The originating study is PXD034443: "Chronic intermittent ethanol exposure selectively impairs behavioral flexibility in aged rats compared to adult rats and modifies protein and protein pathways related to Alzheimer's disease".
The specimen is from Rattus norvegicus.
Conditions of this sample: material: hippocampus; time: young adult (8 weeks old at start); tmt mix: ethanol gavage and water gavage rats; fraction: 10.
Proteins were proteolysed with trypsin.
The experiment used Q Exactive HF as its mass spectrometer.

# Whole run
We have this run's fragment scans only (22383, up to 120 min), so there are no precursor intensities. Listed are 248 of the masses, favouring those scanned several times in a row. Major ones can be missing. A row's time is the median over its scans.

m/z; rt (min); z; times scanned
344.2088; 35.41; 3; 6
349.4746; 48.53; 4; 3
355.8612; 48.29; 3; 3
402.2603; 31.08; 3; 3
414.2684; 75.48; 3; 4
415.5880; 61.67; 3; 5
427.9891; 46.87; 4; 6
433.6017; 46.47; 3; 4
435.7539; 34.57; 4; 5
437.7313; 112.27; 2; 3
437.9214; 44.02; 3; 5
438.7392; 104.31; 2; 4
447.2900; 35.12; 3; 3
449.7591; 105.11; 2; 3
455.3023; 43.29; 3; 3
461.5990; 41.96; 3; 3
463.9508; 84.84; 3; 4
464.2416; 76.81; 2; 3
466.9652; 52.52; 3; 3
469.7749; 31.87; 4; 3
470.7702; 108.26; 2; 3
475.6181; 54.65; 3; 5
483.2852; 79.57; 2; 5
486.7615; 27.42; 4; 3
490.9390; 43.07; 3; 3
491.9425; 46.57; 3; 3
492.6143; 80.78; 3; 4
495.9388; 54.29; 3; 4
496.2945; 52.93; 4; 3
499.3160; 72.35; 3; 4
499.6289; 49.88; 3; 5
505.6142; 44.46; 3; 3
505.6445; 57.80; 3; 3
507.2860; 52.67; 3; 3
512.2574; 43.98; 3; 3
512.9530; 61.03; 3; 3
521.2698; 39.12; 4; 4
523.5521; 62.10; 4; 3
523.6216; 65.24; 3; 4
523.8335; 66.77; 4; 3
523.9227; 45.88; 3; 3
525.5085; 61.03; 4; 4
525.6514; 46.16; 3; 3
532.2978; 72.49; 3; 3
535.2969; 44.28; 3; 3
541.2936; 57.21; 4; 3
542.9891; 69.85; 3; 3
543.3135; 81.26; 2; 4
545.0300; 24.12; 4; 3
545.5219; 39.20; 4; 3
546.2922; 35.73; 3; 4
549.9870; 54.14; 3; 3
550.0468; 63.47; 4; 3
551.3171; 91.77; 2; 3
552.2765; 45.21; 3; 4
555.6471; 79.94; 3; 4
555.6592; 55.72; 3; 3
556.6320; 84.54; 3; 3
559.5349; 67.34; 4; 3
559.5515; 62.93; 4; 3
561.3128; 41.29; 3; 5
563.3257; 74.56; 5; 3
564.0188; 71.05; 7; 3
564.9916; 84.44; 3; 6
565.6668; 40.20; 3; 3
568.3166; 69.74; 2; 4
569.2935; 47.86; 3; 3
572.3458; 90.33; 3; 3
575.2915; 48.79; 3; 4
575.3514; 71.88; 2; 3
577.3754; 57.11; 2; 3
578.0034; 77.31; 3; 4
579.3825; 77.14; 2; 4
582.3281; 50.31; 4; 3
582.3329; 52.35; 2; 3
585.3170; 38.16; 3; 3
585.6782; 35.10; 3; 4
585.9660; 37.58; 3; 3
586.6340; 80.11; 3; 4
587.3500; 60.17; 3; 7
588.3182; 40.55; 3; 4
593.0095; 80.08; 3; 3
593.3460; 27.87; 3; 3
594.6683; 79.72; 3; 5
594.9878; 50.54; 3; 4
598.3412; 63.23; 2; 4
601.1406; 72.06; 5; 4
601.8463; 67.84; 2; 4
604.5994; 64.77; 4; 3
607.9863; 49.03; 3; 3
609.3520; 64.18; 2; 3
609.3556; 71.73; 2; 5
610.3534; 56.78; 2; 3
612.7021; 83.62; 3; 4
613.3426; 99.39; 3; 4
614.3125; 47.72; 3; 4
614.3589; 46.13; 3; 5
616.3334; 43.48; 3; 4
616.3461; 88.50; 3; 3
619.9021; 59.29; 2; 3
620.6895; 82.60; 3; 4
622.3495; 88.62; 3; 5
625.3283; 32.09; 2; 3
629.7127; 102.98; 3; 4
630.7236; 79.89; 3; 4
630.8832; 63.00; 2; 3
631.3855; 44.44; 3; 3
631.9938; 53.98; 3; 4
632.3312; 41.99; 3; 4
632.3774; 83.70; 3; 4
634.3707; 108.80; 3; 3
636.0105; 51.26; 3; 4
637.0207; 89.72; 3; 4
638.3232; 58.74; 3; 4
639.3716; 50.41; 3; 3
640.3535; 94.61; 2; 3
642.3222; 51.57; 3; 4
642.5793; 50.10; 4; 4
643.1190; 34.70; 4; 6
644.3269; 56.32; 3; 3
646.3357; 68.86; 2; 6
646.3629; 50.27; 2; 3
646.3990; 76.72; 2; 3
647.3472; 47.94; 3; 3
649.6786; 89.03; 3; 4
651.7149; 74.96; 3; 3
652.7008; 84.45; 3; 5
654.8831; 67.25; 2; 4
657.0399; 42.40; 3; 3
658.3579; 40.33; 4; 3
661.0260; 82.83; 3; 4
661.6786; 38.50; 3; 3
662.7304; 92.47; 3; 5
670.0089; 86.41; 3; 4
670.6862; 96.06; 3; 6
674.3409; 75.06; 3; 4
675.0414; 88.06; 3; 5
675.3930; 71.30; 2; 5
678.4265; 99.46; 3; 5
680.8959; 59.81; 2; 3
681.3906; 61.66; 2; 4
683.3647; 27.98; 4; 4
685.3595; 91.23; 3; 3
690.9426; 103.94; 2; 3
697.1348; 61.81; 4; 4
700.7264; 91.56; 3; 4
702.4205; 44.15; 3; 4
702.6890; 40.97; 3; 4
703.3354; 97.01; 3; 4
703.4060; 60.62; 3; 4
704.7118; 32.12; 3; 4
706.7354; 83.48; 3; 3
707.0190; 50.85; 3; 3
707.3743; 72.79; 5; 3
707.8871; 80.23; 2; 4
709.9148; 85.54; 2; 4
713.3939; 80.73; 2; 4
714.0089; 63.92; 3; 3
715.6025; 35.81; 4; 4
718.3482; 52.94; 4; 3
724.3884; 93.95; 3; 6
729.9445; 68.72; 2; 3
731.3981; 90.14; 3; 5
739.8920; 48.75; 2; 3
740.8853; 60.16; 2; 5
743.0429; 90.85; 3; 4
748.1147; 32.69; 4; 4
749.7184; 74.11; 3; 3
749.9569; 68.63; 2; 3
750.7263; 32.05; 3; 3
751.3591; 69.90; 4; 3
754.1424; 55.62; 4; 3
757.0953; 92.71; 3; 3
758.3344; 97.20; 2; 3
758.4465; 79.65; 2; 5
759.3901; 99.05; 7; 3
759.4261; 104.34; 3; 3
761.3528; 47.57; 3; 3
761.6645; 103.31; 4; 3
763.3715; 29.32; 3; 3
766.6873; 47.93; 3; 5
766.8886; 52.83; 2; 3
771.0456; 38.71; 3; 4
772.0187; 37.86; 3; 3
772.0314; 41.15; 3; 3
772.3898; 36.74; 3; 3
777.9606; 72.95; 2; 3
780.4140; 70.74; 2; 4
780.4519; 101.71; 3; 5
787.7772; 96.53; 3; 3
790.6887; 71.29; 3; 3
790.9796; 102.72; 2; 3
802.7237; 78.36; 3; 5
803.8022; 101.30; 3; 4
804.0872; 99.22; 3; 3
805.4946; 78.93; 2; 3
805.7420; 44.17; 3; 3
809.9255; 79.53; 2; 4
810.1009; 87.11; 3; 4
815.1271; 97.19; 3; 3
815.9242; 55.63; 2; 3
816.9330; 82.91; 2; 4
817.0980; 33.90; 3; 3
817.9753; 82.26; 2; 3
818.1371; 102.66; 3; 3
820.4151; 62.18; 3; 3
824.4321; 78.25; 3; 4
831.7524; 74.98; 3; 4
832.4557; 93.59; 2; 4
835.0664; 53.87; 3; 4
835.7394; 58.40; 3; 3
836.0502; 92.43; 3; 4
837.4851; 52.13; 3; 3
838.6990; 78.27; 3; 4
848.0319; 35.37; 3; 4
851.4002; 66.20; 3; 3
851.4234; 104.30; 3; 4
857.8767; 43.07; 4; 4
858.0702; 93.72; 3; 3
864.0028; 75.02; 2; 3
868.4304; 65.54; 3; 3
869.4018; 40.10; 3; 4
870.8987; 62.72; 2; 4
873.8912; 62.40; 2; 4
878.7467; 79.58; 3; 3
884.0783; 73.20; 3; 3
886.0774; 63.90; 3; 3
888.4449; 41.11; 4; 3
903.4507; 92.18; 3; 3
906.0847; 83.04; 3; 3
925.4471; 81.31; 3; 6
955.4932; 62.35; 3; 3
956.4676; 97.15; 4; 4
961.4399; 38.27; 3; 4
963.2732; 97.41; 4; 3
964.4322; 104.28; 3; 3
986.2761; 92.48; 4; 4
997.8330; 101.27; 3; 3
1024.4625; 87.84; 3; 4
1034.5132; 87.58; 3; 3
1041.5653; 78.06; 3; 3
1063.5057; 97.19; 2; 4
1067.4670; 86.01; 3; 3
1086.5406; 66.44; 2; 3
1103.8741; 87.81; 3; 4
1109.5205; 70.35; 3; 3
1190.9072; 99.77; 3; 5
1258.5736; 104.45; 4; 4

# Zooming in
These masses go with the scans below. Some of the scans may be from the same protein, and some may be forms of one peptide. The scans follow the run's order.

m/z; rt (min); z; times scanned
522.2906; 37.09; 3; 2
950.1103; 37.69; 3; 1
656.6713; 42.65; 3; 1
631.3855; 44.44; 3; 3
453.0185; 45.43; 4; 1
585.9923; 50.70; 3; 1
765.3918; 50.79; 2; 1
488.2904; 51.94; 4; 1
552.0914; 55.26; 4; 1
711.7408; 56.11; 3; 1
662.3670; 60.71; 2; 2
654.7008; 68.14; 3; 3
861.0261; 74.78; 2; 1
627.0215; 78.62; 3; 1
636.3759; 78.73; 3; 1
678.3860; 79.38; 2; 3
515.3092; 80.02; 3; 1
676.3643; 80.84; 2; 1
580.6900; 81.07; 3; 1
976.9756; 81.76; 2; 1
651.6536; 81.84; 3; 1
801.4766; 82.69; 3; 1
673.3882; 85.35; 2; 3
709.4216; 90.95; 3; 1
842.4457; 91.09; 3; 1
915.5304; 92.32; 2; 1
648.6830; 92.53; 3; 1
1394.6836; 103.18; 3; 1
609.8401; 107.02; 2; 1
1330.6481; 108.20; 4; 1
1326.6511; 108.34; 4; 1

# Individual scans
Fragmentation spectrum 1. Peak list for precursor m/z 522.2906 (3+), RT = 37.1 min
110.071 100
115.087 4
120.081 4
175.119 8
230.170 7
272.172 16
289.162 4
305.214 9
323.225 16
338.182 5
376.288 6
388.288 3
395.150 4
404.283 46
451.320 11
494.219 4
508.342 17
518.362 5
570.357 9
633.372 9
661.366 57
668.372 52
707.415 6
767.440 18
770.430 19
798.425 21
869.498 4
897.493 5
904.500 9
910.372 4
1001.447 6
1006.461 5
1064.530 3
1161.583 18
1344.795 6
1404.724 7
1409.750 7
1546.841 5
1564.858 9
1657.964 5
Peptide: (+304.21)-VPC(+57.02)HVC(+57.02)GK(+304.21) - 0.99
From: MYC associated zinc finger protein (Maz, A0A8I5YBK6)
Annotated peaks:
* 110.07 = H immonium
* 305.21 = whole tag
* 376.29 = a1
* 395.15 = int(PC(+57.02)H)
* 404.28 = b1
* 451.32 = y1
* 494.22 = int(PC(+57.02)HV)
* 508.34 = y2
* 633.37 = a3
* 661.37 = b3
* 668.37 = y3
* 767.44 = y4
* 770.43 = a4
* 798.43 = b4
* 869.50 = a5
* 897.49 = b5
* 904.50 = y5
* 1064.53 = y6
* 1161.58 = y7
* 1564.86 = precursor

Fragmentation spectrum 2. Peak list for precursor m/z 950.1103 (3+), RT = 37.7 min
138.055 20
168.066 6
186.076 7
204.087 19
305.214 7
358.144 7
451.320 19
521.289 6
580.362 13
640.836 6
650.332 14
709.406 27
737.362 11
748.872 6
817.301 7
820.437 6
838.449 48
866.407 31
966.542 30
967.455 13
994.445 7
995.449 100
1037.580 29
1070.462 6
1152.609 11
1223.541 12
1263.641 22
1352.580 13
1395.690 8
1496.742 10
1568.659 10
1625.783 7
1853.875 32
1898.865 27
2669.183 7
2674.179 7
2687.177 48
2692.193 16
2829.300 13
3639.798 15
Peptide: no peptide assigned

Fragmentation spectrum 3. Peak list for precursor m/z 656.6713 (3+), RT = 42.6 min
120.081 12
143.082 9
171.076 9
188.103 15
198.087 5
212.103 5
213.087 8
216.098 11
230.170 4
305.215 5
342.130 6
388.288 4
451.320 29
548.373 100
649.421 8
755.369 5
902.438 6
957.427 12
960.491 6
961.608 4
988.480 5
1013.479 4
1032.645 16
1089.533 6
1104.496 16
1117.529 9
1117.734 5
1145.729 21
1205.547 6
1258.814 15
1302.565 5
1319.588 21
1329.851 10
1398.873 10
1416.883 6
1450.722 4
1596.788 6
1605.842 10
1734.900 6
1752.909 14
Peptide: NTFGDRPSLESDTPK(+304.21) - 0.99
From: Raftlin lipid raft linker 1 (Rftn1, A0ABK0M184)
Annotated peaks:
* 120.08 = F immonium
* 188.10 = a2
* 198.09 = b2-H2O
* 216.10 = b2
* 305.22 = whole tag
* 451.32 = y1
* 548.37 = y2
* 649.42 = y3
* 960.49 = a9
* 988.48 = b9
* 1089.53 = a10
* 1117.53 = b10
* 1302.57 = b12-NH3
* 1319.59 = b12
* 1605.84 = y12
* 1734.90 = y13-H2O
* 1752.91 = y13

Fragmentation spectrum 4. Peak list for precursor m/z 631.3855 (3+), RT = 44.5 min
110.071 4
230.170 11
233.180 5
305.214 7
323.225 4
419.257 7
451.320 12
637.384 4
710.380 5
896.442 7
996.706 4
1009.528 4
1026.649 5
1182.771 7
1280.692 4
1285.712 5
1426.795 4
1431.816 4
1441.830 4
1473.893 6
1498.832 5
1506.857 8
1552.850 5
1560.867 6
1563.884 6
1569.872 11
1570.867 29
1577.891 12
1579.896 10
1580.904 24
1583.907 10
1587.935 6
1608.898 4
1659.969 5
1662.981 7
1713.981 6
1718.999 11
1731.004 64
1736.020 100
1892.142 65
Peptide: (+304.21)-NYQGELK(+304.21)K(+304.21) - 0.90
From: Elongation factor G, mitochondrial (Gfm1, Q07803)
Annotated peaks:
* 305.21 = whole tag
* 419.26 = b1
* 451.32 = y1
* 710.38 = b3
* 896.44 = b5
* 996.71 = y3
* 1009.53 = b6
* 1182.77 = y5
* 1441.83 = b7
* 1473.89 = y7
* 1892.14 = precursor

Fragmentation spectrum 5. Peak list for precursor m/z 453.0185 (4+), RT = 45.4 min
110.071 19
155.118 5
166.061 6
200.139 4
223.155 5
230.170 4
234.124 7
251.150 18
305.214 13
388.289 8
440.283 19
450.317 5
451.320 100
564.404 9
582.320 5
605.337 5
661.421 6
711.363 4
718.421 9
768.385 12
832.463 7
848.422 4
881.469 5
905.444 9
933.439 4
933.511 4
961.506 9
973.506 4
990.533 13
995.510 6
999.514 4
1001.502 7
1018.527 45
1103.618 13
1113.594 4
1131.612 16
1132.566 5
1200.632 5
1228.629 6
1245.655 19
Peptide: (+304.21)-LHYNEGLNIK(+304.21) - 0.99
From: Protein phosphatase inhibitor 2 (Ppp1r2, P50411)
Annotated peaks:
* 110.07 = H immonium
* 305.21 = whole tag
* 451.32 = y1
* 564.40 = y2
* 661.42 = y3-NH3
* 718.42 = b3
* 832.46 = b4
* 933.51 = a5
* 961.51 = b5
* 990.53 = a6
* 1001.50 = b6-NH3
* 1018.53 = b6
* 1103.62 = a7
* 1113.59 = b7-H2O
* 1131.61 = b7
* 1228.63 = b8-NH3
* 1245.66 = b8

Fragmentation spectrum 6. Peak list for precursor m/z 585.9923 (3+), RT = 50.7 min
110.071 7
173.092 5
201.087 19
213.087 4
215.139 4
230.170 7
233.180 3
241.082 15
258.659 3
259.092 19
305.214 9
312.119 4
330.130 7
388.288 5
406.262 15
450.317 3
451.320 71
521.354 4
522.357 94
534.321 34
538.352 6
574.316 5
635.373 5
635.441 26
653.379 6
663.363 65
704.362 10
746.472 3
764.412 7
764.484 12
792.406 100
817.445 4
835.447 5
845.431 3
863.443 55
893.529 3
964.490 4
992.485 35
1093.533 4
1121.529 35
Peptide: (+304.21)-TQEEAEELAK(+304.21) - 0.99
From: Gfo/Idh/MocA-like oxidoreductase domain containing 1 (Gfod1, A0ABK0L8X2)
Annotated peaks:
* 173.09 = int(EA-CO)
* 201.09 = int(EA)
* 241.08 = int(EE-H2O)
* 259.09 = int(EE)
* 305.21 = whole tag
* 312.12 = int(EEA-H2O)
* 330.13 = int(EEA)
* 406.26 = b1
* 451.32 = y1
* 522.36 = y2
* 534.32 = b2
* 635.37 = a3
* 635.44 = y3
* 663.36 = b3
* 746.47 = y4-H2O
* 764.41 = a4
* 764.48 = y4
* 792.41 = b4
* 835.45 = a5
* 845.43 = b5-H2O
* 863.44 = b5
* 893.53 = y5
* 964.49 = a6
* 992.49 = b6
* 1093.53 = a7
* 1121.53 = b7

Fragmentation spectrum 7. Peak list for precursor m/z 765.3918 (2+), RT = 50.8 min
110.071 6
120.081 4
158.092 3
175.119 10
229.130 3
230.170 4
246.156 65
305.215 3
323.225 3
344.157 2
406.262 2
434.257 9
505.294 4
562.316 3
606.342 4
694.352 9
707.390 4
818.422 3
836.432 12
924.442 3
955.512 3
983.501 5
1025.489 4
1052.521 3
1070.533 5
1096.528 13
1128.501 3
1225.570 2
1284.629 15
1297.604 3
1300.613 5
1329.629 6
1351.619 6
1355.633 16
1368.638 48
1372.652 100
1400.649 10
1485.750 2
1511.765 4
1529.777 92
Peptide: (+304.21)-EATTEFSVDAR - 0.99
From: Filamin A (Flna, A0A8I5ZV49)
Annotated peaks:
* 120.08 = F immonium
* 158.09 = y1-NH3
* 175.12 = y1
* 229.13 = y2-NH3
* 246.16 = y2
* 305.22 = whole tag
* 344.16 = y3-NH3
* 406.26 = a1
* 434.26 = b1
* 505.29 = b2
* 606.34 = b3
* 694.35 = y6
* 707.39 = b4
* 818.42 = b5-H2O
* 836.43 = b5
* 924.44 = y8
* 955.51 = a6
* 983.50 = b6
* 1025.49 = y9
* 1052.52 = b7-H2O
* 1070.53 = b7
* 1096.53 = y10
* 1284.63 = b9
* 1529.78 = precursor

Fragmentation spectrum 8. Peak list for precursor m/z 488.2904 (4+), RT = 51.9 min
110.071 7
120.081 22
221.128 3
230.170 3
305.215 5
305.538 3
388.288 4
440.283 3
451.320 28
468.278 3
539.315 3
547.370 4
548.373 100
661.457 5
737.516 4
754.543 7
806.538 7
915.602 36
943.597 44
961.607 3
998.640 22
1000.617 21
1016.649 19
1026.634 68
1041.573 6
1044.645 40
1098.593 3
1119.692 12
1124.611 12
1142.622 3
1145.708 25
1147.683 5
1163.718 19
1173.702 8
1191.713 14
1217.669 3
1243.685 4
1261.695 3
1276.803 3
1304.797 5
Peptide: (+304.21)-K(+304.21)S(+79.97)HTFLPK(+304.21) - 0.95
From: 2',3'-cyclic-nucleotide 3'-phosphodiesterase (Cnp, P13233)
Annotated peaks:
* 110.07 = H immonium
* 120.08 = F immonium
* 305.22 = whole tag
* 451.32 = y1
* 548.37 = y2
* 661.46 = y3
* 737.52 = b1
* 806.54 = b2-H3PO4
* 943.60 = b3-H3PO4
* 1041.57 = b3
* 1044.65 = b4-H3PO4
* 1124.61 = b4-H2O
* 1142.62 = b4
* 1191.71 = b5-H3PO4
* 1304.80 = b6-H3PO4

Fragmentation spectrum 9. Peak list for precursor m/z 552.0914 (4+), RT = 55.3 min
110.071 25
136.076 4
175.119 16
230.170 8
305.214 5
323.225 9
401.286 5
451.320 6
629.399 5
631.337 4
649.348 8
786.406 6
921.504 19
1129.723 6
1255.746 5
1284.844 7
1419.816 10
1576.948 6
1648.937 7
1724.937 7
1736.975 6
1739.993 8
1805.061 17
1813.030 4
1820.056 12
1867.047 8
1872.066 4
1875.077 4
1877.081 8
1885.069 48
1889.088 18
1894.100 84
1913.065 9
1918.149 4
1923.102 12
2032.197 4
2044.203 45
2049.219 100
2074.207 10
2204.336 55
Peptide: (+304.21)-K(+304.21)K(+304.21)DYEVELLR - 0.90
From: Nucleolar transcription factor 1 (Ubtf, P25977)
Annotated peaks:
* 136.08 = Y immonium
* 175.12 = y1
* 305.21 = whole tag
* 401.29 = y3
* 629.40 = y5
* 921.50 = y7
* 1284.84 = b3
* 1576.95 = b5
* 1805.06 = b7
* 1918.15 = b8

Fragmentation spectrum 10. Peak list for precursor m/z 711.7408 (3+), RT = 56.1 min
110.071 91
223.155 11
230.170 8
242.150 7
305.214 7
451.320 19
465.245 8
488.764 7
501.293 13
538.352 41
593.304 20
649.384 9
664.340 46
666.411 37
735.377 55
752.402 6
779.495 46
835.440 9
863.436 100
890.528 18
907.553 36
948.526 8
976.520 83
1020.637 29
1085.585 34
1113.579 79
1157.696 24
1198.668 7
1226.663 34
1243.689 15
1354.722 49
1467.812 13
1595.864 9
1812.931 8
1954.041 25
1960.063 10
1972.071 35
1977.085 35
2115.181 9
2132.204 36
Peptide: (+304.21)-C(+57.02)QAAQLHLQLQSK(+304.21) - 0.99
From: Alpha-soluble NSF attachment protein (Napa, P54921)
Annotated peaks:
* 110.07 = H immonium
* 242.15 = int(QL)
* 305.21 = whole tag
* 451.32 = y1
* 465.25 = b1
* 538.35 = y2
* 593.30 = b2
* 649.38 = y3-NH3
* 664.34 = b3
* 666.41 = y3
* 735.38 = b4
* 779.50 = y4
* 835.44 = a5
* 863.44 = b5
* 890.53 = y5-NH3
* 907.55 = y5
* 948.53 = a6
* 976.52 = b6
* 1020.64 = y6
* 1085.59 = a7
* 1113.58 = b7
* 1157.70 = y7
* 1198.67 = a8
* 1226.66 = b8
* 1354.72 = b9
* 1467.81 = b10
* 1595.86 = b11

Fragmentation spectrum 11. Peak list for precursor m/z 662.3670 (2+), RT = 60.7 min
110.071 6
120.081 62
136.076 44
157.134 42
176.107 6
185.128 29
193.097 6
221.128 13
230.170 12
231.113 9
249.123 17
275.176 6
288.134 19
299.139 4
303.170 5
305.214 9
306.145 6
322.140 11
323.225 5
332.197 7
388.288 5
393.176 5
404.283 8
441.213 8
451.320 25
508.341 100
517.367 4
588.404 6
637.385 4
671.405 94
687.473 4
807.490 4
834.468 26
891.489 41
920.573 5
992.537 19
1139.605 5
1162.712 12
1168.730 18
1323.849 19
Peptide: AIFTGYYGK(+304.21) - 0.99
From: 2',3'-cyclic-nucleotide 3'-phosphodiesterase (Cnp, P13233)
Annotated peaks:
* 120.08 = F immonium
* 136.08 = Y immonium
* 157.13 = a2
* 185.13 = b2
* 221.13 = int(FT-CO)
* 231.11 = int(FT-H2O)
* 249.12 = int(FT)
* 288.13 = int(FTG-H2O)
* 305.21 = whole tag
* 306.15 = int(FTG)
* 322.14 = int(TGY)
* 332.20 = b3
* 451.32 = y1
* 508.34 = y2
* 671.41 = y3
* 834.47 = y4
* 891.49 = y5
* 992.54 = y6
* 1139.61 = y7

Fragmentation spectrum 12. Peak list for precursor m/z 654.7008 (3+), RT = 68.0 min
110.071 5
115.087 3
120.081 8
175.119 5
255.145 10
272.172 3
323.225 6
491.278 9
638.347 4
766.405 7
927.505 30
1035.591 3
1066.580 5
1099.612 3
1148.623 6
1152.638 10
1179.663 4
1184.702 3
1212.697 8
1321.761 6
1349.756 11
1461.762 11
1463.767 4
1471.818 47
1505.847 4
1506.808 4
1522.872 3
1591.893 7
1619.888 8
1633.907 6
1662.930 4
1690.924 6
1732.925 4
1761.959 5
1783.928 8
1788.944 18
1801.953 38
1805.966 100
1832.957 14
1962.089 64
Peptide: (+304.21)-ADFQLRPVPSGFAPR - 0.99
From: Protein tweety homolog 1 (Ttyh1, P0C5X8)
Annotated peaks:
* 120.08 = F immonium
* 175.12 = y1
* 255.15 = y2-NH3
* 272.17 = y2
* 491.28 = b2
* 638.35 = b3
* 766.41 = b4
* 927.51 = y9
* 1035.59 = b6
* 1066.58 = y10-NH3
* 1179.66 = y11-NH3
* 1471.82 = y13
* 1591.89 = a12
* 1619.89 = b12
* 1662.93 = a13
* 1690.92 = b13
* 1962.09 = precursor

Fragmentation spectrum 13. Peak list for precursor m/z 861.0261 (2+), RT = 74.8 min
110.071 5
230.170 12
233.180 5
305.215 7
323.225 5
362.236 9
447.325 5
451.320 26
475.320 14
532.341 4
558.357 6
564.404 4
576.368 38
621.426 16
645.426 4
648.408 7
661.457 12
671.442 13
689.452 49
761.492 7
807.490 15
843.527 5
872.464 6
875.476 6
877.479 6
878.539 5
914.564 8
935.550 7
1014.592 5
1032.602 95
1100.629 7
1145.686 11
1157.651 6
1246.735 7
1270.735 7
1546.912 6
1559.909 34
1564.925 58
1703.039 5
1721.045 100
Peptide: (+304.21)-GLTLPGAGEGIK(+304.21) - 0.99
From: Sodium- and chloride-dependent taurine transporter (Slc6a6, P31643)
Annotated peaks:
* 305.22 = whole tag
* 362.24 = b1
* 447.33 = a2
* 451.32 = y1
* 475.32 = b2
* 558.36 = b3-H2O
* 564.40 = y2
* 576.37 = b3
* 621.43 = y3
* 661.46 = a4
* 671.44 = b4-H2O
* 689.45 = b4
* 807.49 = y5
* 843.53 = b6
* 914.56 = b7
* 935.55 = y7
* 1014.59 = y8-H2O
* 1032.60 = y8
* 1100.63 = b9
* 1145.69 = y9
* 1157.65 = b10
* 1246.74 = y10
* 1270.74 = b11
* 1721.05 = precursor

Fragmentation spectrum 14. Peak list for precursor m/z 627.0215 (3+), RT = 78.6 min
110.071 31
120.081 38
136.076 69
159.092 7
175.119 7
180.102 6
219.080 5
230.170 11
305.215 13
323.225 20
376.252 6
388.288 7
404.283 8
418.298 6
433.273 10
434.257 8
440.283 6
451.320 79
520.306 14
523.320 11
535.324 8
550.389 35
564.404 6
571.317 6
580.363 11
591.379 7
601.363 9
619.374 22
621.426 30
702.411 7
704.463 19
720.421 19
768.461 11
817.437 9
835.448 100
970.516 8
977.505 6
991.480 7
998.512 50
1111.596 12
Peptide: (+304.21)-QSVTDYLM(+15.99)AVK(+304.21) - 0.99
From: Myotubularin related protein 7 (Mtmr7, A0A8I6GGY0)
Annotated peaks:
* 136.08 = Y immonium
* 219.08 = int(M(+15.99)A)
* 305.22 = whole tag
* 433.27 = b1
* 451.32 = y1
* 520.31 = b2
* 550.39 = y2
* 571.32 = y7-H2O++
* 591.38 = a3
* 601.36 = b3-H2O
* 619.37 = b3
* 621.43 = y3
* 702.41 = b4-H2O
* 704.46 = y4-CH4SO
* 720.42 = b4
* 768.46 = y4
* 817.44 = b5-H2O
* 835.45 = b5
* 970.52 = a6
* 998.51 = b6
* 1111.60 = b7

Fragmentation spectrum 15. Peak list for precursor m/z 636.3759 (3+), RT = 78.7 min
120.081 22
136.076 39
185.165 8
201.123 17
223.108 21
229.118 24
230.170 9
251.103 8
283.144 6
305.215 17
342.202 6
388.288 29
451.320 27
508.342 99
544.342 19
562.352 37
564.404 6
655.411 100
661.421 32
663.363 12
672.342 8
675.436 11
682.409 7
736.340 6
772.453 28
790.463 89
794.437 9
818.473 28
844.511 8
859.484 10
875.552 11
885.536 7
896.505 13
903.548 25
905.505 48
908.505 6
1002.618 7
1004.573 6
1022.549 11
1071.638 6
Peptide: EK(+304.21)LDLVSYFGK(+304.21) - 0.99
From: 2',3'-cyclic-nucleotide 3'-phosphodiesterase (Cnp, P13233)
Annotated peaks:
* 120.08 = F immonium
* 136.08 = Y immonium
* 201.12 = int(LD-CO)
* 223.11 = int(SY-CO)
* 229.12 = int(LD)
* 251.10 = int(SY)
* 305.22 = whole tag
* 342.20 = int(LDL)
* 451.32 = y1
* 508.34 = y2
* 544.34 = b2-H2O
* 562.35 = b2
* 655.41 = y3
* 661.42 = int(K(+304.21)LD)
* 675.44 = b3
* 772.45 = b4-H2O
* 790.46 = b4
* 818.47 = y4
* 875.55 = a5
* 885.54 = b5-H2O
* 903.55 = b5
* 905.51 = y5
* 1002.62 = b6
* 1004.57 = y6
* 1071.64 = b7-H2O

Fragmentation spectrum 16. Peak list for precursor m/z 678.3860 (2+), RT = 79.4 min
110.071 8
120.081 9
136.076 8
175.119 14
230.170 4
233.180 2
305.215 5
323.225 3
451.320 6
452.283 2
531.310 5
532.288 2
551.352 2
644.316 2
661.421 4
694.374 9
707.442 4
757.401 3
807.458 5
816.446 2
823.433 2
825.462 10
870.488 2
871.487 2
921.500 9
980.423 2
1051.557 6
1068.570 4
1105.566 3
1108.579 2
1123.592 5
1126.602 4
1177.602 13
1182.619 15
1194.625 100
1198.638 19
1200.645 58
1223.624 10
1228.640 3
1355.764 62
Peptide: (+304.21)-PEYLNFIR - 0.99
From: Heat shock protein HSP 90-alpha (Hsp90aa1, P82995) (or a close relative)
Annotated peaks:
* 120.08 = F immonium
* 136.08 = Y immonium
* 175.12 = y1
* 305.22 = whole tag
* 531.31 = b2
* 532.29 = y4-NH3
* 694.37 = b3
* 807.46 = b4
* 825.46 = y6
* 921.50 = b5
* 1068.57 = b6
* 1355.76 = precursor

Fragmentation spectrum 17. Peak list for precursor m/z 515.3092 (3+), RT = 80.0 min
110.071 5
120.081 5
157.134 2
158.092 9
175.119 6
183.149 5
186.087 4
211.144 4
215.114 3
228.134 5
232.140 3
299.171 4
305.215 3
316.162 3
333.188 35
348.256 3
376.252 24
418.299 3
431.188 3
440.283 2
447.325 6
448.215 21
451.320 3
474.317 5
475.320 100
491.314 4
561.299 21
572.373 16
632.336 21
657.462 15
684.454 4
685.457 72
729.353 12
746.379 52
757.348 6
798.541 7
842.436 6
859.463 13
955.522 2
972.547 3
Peptide: (+304.21)-AVPLINAIDTGR - 0.99
From: COMM domain containing 10 (Commd10, Q68FS9)
Annotated peaks:
* 158.09 = y1-NH3
* 175.12 = y1
* 183.15 = int(PL-CO)
* 186.09 = int(NA)
* 211.14 = int(PL)
* 215.11 = y2-NH3
* 228.13 = int(IN)
* 232.14 = y2
* 299.17 = int(INA)
* 305.22 = whole tag
* 316.16 = y3-NH3
* 333.19 = y3
* 348.26 = a1
* 376.25 = b1
* 431.19 = y4-NH3
* 447.33 = a2
* 448.22 = y4
* 475.32 = b2
* 561.30 = y5
* 572.37 = b3
* 632.34 = y6
* 657.46 = a4
* 685.46 = b4
* 729.35 = y7-NH3
* 746.38 = y7
* 798.54 = b5
* 842.44 = y8-NH3
* 859.46 = y8
* 955.52 = y9-NH3
* 972.55 = y9

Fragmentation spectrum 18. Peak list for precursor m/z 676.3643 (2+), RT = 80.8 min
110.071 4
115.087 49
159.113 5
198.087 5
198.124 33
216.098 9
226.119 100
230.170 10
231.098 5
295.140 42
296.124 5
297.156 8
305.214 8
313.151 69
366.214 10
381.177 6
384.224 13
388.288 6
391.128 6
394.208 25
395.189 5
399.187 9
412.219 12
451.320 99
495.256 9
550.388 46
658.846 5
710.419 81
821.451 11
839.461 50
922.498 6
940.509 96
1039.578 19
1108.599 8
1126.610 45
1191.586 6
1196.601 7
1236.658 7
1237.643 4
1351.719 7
Peptide: unknown

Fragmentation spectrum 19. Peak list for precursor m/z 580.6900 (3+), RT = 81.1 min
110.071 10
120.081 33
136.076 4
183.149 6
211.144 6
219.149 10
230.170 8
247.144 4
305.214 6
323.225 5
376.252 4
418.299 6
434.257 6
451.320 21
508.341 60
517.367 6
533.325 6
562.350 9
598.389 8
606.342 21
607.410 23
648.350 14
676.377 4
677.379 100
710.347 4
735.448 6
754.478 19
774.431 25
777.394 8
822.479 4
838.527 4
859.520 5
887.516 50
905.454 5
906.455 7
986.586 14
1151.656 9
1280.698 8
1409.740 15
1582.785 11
Peptide: (+304.21)-ATEAPLVFVGK(+304.21) - 0.99
From: Cytosol aminopeptidase (Lap3, Q68FS4)
Annotated peaks:
* 120.08 = F immonium
* 183.15 = int(PL-CO)
* 211.14 = int(PL)
* 219.15 = int(VF-CO)
* 247.14 = int(VF)
* 305.21 = whole tag
* 376.25 = b1
* 451.32 = y1
* 508.34 = y2
* 606.34 = b3
* 607.41 = y3
* 677.38 = b4
* 754.48 = y4
* 774.43 = b5
* 859.52 = a6
* 887.52 = b6
* 986.59 = b7

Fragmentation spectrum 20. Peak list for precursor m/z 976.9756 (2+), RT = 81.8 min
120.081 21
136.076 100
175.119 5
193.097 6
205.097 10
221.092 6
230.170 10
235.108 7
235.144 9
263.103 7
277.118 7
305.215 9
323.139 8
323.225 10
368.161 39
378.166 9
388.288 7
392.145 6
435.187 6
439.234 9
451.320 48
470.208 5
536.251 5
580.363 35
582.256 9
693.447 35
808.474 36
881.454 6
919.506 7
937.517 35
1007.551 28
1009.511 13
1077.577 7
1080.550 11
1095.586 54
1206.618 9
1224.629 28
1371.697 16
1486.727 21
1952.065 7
Peptide: FGYVDFESAEDLEK(+304.21) - 0.99
From: Nucleolin (Ncl, P13383)
Annotated peaks:
* 120.08 = F immonium
* 136.08 = Y immonium
* 193.10 = int(GY-CO)
* 205.10 = b2
* 221.09 = int(GY)
* 235.11 = int(DF-CO)
* 263.10 = int(DF)
* 277.12 = int(FE)
* 305.22 = whole tag
* 368.16 = b3
* 378.17 = int(YVD)
* 392.15 = int(DFE)
* 435.19 = int(GYVD)
* 451.32 = y1
* 580.36 = y2
* 582.26 = b5
* 693.45 = y3
* 808.47 = y4
* 919.51 = y5-H2O
* 937.52 = y5
* 1077.58 = y7-H2O
* 1095.59 = y7
* 1206.62 = y8-H2O
* 1224.63 = y8
* 1371.70 = y9
* 1486.73 = y10

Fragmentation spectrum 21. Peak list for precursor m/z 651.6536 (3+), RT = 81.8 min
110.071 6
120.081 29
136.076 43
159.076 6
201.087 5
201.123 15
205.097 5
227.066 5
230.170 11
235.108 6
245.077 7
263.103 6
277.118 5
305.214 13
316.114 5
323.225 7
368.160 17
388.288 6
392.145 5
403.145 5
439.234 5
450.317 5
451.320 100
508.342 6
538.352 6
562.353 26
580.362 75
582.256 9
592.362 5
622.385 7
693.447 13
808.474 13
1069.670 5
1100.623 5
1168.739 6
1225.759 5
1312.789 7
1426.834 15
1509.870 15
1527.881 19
The same neutral mass as scan 20, at another charge and at about the same time. The peaks in common include scan 20's b2, b3, b5, y1, y2, y3 and y4.
Peptide: FGYVDFESAEDLEK(+304.21) - 0.99
From: Nucleolin (Ncl, P13383)
Annotated peaks:
* 120.08 = F immonium
* 136.08 = Y immonium
* 159.08 = int(SA)
* 201.09 = int(AE)
* 205.10 = b2
* 227.07 = int(ED-H2O)
* 235.11 = int(DF-CO)
* 245.08 = int(ED)
* 263.10 = int(DF)
* 277.12 = int(FE)
* 305.21 = whole tag
* 316.11 = int(AED)
* 368.16 = b3
* 392.15 = int(DFE)
* 403.15 = int(SAED)
* 451.32 = y1
* 562.35 = y2-H2O
* 580.36 = y2
* 582.26 = b5
* 693.45 = y3
* 808.47 = y4

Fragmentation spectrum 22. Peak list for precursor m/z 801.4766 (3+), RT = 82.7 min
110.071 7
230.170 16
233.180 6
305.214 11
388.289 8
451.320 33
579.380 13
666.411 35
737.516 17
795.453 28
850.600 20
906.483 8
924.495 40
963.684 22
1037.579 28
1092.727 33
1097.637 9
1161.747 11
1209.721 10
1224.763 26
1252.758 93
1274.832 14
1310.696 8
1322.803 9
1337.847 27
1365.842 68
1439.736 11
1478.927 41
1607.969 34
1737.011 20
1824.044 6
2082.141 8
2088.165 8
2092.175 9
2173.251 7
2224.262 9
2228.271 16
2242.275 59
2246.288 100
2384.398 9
Peptide: (+304.21)-K(+304.21)IIEC(+57.02)IIEESQK(+304.21) - 0.99
From: WD repeat-containing protein 44 (Wdr44, Q9R037)
Annotated peaks:
* 305.21 = whole tag
* 451.32 = y1
* 579.38 = y2
* 666.41 = y3
* 737.52 = b1
* 795.45 = y4
* 850.60 = b2
* 906.48 = y5-H2O
* 924.50 = y5
* 963.68 = b3
* 1037.58 = y6
* 1092.73 = b4
* 1224.76 = a5
* 1252.76 = b5
* 1310.70 = y8
* 1337.85 = a6
* 1365.84 = b6
* 1439.74 = y9
* 1478.93 = b7
* 1607.97 = b8
* 1737.01 = b9
* 1824.04 = b10

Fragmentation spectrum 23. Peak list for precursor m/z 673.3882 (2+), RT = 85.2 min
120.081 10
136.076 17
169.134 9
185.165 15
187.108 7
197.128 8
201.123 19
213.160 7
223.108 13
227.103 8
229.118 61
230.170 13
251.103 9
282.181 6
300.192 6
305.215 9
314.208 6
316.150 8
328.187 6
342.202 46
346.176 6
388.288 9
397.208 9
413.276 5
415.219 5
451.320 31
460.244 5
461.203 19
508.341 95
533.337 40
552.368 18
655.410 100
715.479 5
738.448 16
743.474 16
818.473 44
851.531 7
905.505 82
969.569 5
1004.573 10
Relative to scan 15, the neutral mass is about 561.34 Da lighter. The peaks in common include that scan's y1, y2, y3, y4, y5 and y6. Moved by the same mass: scan 15's b4 to 229.12 (b2 here), b5 to 342.20 (b3 here).
Peptide: LDLVSYFGK(+304.21) - 0.99
From: 2',3'-cyclic-nucleotide 3'-phosphodiesterase (Cnp, P13233)
Annotated peaks:
* 120.08 = F immonium
* 136.08 = Y immonium
* 185.17 = int(LV-CO)
* 187.11 = int(VS)
* 201.12 = a2
* 213.16 = int(LV)
* 223.11 = int(SY-CO)
* 229.12 = b2
* 251.10 = int(SY)
* 282.18 = int(LVS-H2O)
* 300.19 = int(LVS)
* 305.22 = whole tag
* 314.21 = a3
* 328.19 = int(DLV)
* 342.20 = b3
* 415.22 = int(DLVS)
* 451.32 = y1
* 508.34 = y2
* 655.41 = y3
* 818.47 = y4
* 905.51 = y5
* 1004.57 = y6

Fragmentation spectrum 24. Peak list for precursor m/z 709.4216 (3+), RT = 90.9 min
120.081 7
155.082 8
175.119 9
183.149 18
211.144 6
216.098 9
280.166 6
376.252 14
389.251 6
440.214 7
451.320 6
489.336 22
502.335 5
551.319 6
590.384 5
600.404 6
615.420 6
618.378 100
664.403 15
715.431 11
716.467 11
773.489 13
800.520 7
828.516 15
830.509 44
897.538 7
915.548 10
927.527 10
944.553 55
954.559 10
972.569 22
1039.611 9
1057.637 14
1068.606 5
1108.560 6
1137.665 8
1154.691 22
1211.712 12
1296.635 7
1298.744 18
Peptide: (+304.21)-AIEPLSGPLNGGTLLTIR - 0.99
From: Plexin-D1 (Plxnd1, D4AA77)
Annotated peaks:
* 155.08 = int(GP)
* 175.12 = y1
* 183.15 = int(PL-CO)
* 211.14 = int(PL)
* 216.10 = int(GGT)
* 376.25 = b1
* 389.25 = y3
* 489.34 = b2
* 502.34 = y4
* 590.38 = a3
* 615.42 = y5
* 618.38 = b3
* 715.43 = b4
* 716.47 = y6
* 773.49 = y7
* 800.52 = a5
* 828.52 = b5
* 830.51 = y8
* 897.54 = b6-H2O
* 915.55 = b6
* 927.53 = y9-NH3
* 944.55 = y9
* 954.56 = b7-H2O
* 972.57 = b7
* 1057.64 = y10
* 1137.67 = y11-NH3
* 1154.69 = y11
* 1211.71 = y12
* 1298.74 = y13

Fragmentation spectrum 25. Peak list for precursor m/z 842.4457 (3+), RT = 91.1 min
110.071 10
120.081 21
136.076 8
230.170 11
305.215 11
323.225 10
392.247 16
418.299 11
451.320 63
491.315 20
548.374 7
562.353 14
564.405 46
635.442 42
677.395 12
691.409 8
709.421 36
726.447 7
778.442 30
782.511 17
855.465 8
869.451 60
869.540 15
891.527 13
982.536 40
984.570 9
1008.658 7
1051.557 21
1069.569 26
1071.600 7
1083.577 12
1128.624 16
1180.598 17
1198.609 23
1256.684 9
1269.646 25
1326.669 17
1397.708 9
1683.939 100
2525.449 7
Peptide: (+304.21)-LGSFC(+57.02)LSEAGAGSDSFALK(+304.21) - 0.99
From: Short/branched chain specific acyl-CoA dehydrogenase, mitochondrial (Acadsb, P70584)
Annotated peaks:
* 120.08 = F immonium
* 305.22 = whole tag
* 418.30 = b1
* 451.32 = y1
* 562.35 = b3
* 564.41 = y2
* 635.44 = y3
* 691.41 = b4-H2O
* 709.42 = b4
* 782.51 = y4
* 869.45 = b5
* 869.54 = y5
* 982.54 = b6
* 984.57 = y6
* 1051.56 = b7-H2O
* 1069.57 = b7
* 1071.60 = y7
* 1128.62 = y8
* 1180.60 = b8-H2O
* 1198.61 = b8
* 1256.68 = y10
* 1269.65 = b9
* 1326.67 = b10
* 1397.71 = b11

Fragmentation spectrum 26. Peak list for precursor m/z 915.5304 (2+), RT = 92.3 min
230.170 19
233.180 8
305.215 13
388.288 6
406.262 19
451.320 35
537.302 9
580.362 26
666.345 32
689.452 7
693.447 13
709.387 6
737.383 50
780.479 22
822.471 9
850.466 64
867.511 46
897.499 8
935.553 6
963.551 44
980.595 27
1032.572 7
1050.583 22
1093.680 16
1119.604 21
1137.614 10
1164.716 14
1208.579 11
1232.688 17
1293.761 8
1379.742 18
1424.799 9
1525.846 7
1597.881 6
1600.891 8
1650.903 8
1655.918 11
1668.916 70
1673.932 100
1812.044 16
Peptide: (+304.21)-TMEALLSSIEK(+304.21) - 0.99
From: Phosphoribosyl transferase domain containing 1 (Prtfdc1, A0ABK0LLE0)
Annotated peaks:
* 305.22 = whole tag
* 406.26 = b1
* 451.32 = y1
* 537.30 = b2
* 580.36 = y2
* 666.35 = b3
* 693.45 = y3
* 709.39 = a4
* 737.38 = b4
* 780.48 = y4
* 822.47 = a5
* 850.47 = b5
* 867.51 = y5
* 935.55 = a6
* 963.55 = b6
* 980.60 = y6
* 1032.57 = b7-H2O
* 1050.58 = b7
* 1093.68 = y7
* 1119.60 = b8-H2O
* 1137.61 = b8
* 1164.72 = y8
* 1232.69 = b9-H2O
* 1293.76 = y9
* 1379.74 = b10
* 1424.80 = y10

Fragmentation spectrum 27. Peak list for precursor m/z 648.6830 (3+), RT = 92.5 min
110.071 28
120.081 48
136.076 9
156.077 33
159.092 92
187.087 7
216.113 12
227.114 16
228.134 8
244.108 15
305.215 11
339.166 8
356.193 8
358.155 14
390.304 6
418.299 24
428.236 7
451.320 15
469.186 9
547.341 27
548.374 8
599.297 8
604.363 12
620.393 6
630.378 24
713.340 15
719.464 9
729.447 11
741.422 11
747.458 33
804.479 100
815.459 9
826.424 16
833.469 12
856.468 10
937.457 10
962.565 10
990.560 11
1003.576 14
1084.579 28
Peptide: (+304.21)-LETVGWQLNLQMAH - 0.99
From: COMM domain containing 10 (Commd10, Q68FS9)
Annotated peaks:
* 110.07 = H immonium
* 156.08 = y1
* 159.09 = W immonium
* 216.11 = int(GW-CO)
* 227.11 = y2
* 228.13 = int(LN)
* 244.11 = int(GW)
* 305.22 = whole tag
* 356.19 = int(QLN)
* 358.16 = y3
* 390.30 = a1
* 418.30 = b1
* 469.19 = y4-NH3
* 547.34 = b2
* 599.30 = y5
* 620.39 = a3
* 630.38 = b3-H2O
* 713.34 = y6
* 719.46 = a4
* 729.45 = b4-H2O
* 747.46 = b4
* 804.48 = b5
* 826.42 = y7
* 937.46 = y8-NH3
* 962.57 = a6
* 990.56 = b6

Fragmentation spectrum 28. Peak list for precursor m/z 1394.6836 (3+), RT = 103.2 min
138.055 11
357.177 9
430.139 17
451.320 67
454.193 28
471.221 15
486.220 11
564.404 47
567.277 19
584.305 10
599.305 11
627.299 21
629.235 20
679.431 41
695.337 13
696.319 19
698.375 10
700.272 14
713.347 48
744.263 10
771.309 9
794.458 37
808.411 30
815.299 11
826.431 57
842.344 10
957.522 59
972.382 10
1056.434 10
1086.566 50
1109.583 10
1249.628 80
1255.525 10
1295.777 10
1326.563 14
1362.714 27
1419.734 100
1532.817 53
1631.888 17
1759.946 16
Peptide: QVQDLELPSVEVDPC(+57.02)GDAQAAAEGAVLGLYEYDDLK(+304.21) - 0.90
From: Cytosol aminopeptidase (Lap3, Q68FS4)
Annotated peaks:
* 357.18 = int(QDL)
* 430.14 = int(DPC(+57.02)G)
* 451.32 = y1
* 454.19 = b4-NH3
* 471.22 = b4
* 486.22 = int(QDLE)
* 564.40 = y2
* 567.28 = b5-NH3
* 584.31 = b5
* 627.30 = int(PSVEVD)
* 629.24 = int(PC(+57.02)GDAQ)
* 679.43 = y3
* 695.34 = b6-H2O
* 696.32 = b6-NH3
* 713.35 = b6
* 794.46 = y4
* 826.43 = b7
* 957.52 = y5
* 1086.57 = y6
* 1109.58 = b10
* 1249.63 = y7
* 1362.71 = y8
* 1419.73 = y9
* 1532.82 = y10
* 1631.89 = y11
* 1759.95 = y13

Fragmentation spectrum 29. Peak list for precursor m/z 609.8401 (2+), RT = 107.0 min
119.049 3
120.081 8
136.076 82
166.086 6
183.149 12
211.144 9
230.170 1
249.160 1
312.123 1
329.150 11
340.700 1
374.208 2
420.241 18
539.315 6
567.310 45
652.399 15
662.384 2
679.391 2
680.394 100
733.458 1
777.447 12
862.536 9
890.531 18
Peptide: (+304.21)-DFLPLYF - 0.99
From: 2',3'-cyclic-nucleotide 3'-phosphodiesterase (Cnp, P13233)
Annotated peaks:
* 120.08 = F immonium
* 136.08 = Y immonium
* 166.09 = y1
* 183.15 = int(LP-CO)
* 211.14 = int(LP)
* 329.15 = y2
* 374.21 = int(PLY)
* 420.24 = b1
* 539.32 = a2
* 567.31 = b2
* 652.40 = a3
* 662.38 = b3-H2O
* 680.39 = b3
* 777.45 = b4
* 862.54 = a5
* 890.53 = b5

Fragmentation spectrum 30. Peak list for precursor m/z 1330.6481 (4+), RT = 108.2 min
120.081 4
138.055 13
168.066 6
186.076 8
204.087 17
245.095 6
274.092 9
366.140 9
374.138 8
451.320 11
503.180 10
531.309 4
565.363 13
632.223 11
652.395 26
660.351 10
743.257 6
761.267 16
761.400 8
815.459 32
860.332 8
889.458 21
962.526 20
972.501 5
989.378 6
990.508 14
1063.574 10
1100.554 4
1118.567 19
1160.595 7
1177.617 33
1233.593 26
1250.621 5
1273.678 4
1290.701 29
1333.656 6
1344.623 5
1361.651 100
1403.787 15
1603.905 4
Peptide: (+304.21)-PEETQTQDQPM(+15.99)EEEEVETFAFQAEIAQLM(+15.99)SLIINTFYSNK(+304.21) - 0.90
From: Heat shock protein HSP 90-alpha (Hsp90aa1, P82995)
Annotated peaks:
* 120.08 = F immonium
* 245.10 = int(PM(+15.99))
* 374.14 = int(PM(+15.99)E)
* 451.32 = y1
* 503.18 = int(PM(+15.99)EE)
* 531.31 = b2
* 565.36 = y2
* 632.22 = int(PM(+15.99)EEE)
* 652.40 = y3
* 660.35 = b3
* 761.27 = int(PM(+15.99)EEEE)
* 761.40 = b4
* 815.46 = y4
* 889.46 = b5
* 962.53 = y5
* 972.50 = b6-H2O
* 990.51 = b6
* 1063.57 = y6
* 1100.55 = b7-H2O
* 1118.57 = b7
* 1160.60 = y7-NH3
* 1177.62 = y7
* 1233.59 = b8
* 1273.68 = y8-NH3
* 1290.70 = y8
* 1333.66 = a9
* 1344.62 = b9-NH3
* 1361.65 = b9
* 1403.79 = y9
* 1603.91 = y11

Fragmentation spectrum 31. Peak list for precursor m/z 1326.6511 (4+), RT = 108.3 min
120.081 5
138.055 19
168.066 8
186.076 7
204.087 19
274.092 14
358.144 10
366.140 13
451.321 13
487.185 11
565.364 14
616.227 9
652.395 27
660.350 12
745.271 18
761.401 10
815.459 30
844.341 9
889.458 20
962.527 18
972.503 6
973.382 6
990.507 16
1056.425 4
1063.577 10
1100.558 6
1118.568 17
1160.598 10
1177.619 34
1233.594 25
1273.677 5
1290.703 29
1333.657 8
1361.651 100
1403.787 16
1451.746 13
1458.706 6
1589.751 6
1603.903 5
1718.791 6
Against scan 30, this peptide measures about 15.99 Da lighter. Recurring here: that scan's y3, y4, y5, y6, y7, y8, y9 and y11.
Peptide: (+304.21)-PEETQTQDQPMEEEEVETFAFQAEIAQLM(+15.99)SLIINTFYSNK(+304.21) - 0.95
From: Heat shock protein HSP 90-alpha (Hsp90aa1, P82995)
Annotated peaks:
* 120.08 = F immonium
* 358.14 = int(PME)
* 451.32 = y1
* 487.19 = int(PMEE)
* 565.36 = y2
* 616.23 = int(PMEEE)
* 652.40 = y3
* 660.35 = b3
* 745.27 = int(PMEEEE)
* 761.40 = b4
* 815.46 = y4
* 889.46 = b5
* 962.53 = y5
* 972.50 = b6-H2O
* 990.51 = b6
* 1063.58 = y6
* 1100.56 = b7-H2O
* 1118.57 = b7
* 1160.60 = y7-NH3
* 1177.62 = y7
* 1233.59 = b8
* 1273.68 = y8-NH3
* 1290.70 = y8
* 1333.66 = a9
* 1361.65 = b9
* 1403.79 = y9
* 1458.71 = b10
* 1589.75 = b11
* 1603.90 = y11
* 1718.79 = b12

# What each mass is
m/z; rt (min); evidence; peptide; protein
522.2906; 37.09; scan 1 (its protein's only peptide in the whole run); (+304.21)-VPC(+57.02)HVC(+57.02)GK(+304.21); Maz (rests on one peptide)
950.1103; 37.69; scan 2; unlabelled; -
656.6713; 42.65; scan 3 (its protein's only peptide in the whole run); NTFGDRPSLESDTPK(+304.21); Rftn1 (rests on one peptide)
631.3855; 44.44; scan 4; (+304.21)-NYQGELK(+304.21)K(+304.21); Gfm1
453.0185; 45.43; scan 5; (+304.21)-LHYNEGLNIK(+304.21); Ppp1r2
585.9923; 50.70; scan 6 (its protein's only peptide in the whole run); (+304.21)-TQEEAEELAK(+304.21); Gfod1 (rests on one peptide)
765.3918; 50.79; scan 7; (+304.21)-EATTEFSVDAR; Flna
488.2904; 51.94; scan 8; (+304.21)-K(+304.21)S(+79.97)HTFLPK(+304.21); Cnp
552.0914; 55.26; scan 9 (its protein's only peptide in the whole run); (+304.21)-K(+304.21)K(+304.21)DYEVELLR; Ubtf (rests on one peptide)
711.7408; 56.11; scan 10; (+304.21)-C(+57.02)QAAQLHLQLQSK(+304.21); Napa
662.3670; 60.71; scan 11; AIFTGYYGK(+304.21); Cnp
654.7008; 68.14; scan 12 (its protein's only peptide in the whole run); (+304.21)-ADFQLRPVPSGFAPR; Ttyh1 (rests on one peptide)
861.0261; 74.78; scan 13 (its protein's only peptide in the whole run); (+304.21)-GLTLPGAGEGIK(+304.21); Slc6a6 (rests on one peptide)
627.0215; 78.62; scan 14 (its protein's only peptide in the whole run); (+304.21)-QSVTDYLM(+15.99)AVK(+304.21); Mtmr7 (rests on one peptide)
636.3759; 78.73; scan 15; EK(+304.21)LDLVSYFGK(+304.21); Cnp
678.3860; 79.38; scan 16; (+304.21)-PEYLNFIR; Hsp90aa1 (or a close relative)
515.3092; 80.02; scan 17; (+304.21)-AVPLINAIDTGR; Commd10
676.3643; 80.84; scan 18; unlabelled; -
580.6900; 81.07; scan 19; (+304.21)-ATEAPLVFVGK(+304.21); Lap3
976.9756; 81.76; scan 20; FGYVDFESAEDLEK(+304.21); Ncl
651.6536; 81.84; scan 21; FGYVDFESAEDLEK(+304.21); Ncl
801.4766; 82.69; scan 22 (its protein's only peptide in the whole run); (+304.21)-K(+304.21)IIEC(+57.02)IIEESQK(+304.21); Wdr44 (rests on one peptide)
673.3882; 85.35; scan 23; LDLVSYFGK(+304.21); Cnp
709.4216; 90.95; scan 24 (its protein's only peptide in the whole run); (+304.21)-AIEPLSGPLNGGTLLTIR; Plxnd1 (rests on one peptide)
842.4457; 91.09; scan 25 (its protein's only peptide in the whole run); (+304.21)-LGSFC(+57.02)LSEAGAGSDSFALK(+304.21); Acadsb (rests on one peptide)
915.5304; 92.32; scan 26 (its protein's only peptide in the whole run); (+304.21)-TMEALLSSIEK(+304.21); Prtfdc1 (rests on one peptide)
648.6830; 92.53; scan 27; (+304.21)-LETVGWQLNLQMAH; Commd10
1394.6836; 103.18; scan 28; QVQDLELPSVEVDPC(+57.02)GDAQAAAEGAVLGLYEYDDLK(+304.21); Lap3
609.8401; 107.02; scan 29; (+304.21)-DFLPLYF; Cnp
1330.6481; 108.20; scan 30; (+304.21)-PEETQTQDQPM(+15.99)EEEEVETFAFQAEIAQLM(+15.99)SLIINTFYSNK(+304.21); Hsp90aa1
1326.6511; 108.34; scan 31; (+304.21)-PEETQTQDQPMEEEEVETFAFQAEIAQLM(+15.99)SLIINTFYSNK(+304.21); Hsp90aa1

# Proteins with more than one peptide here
- Scans 8, 11, 15, 23 and 29: 5 peptides of 2',3'-cyclic-nucleotide 3'-phosphodiesterase (Cnp, P13233). These scans cover residues 8-15, 183-189, 233-243 and 391-399 of its 420 residues.
- Scans 16, 30 and 31: 2 peptides of Heat shock protein HSP 90-alpha (Hsp90aa1, P82995). These scans cover residues 2-41 and 380-387 of its 733 residues. 1 of the peptides could also come from a close relative.
- Scans 17 and 27: 2 peptides of COMM domain containing 10 (Commd10, Q68FS9). These scans cover residues 18-29 and 134-147 of its 243 residues.
- Scans 19 and 28: 2 peptides of Cytosol aminopeptidase (Lap3, Q68FS4). These scans cover residues 131-166 and 272-282 of its 519 residues.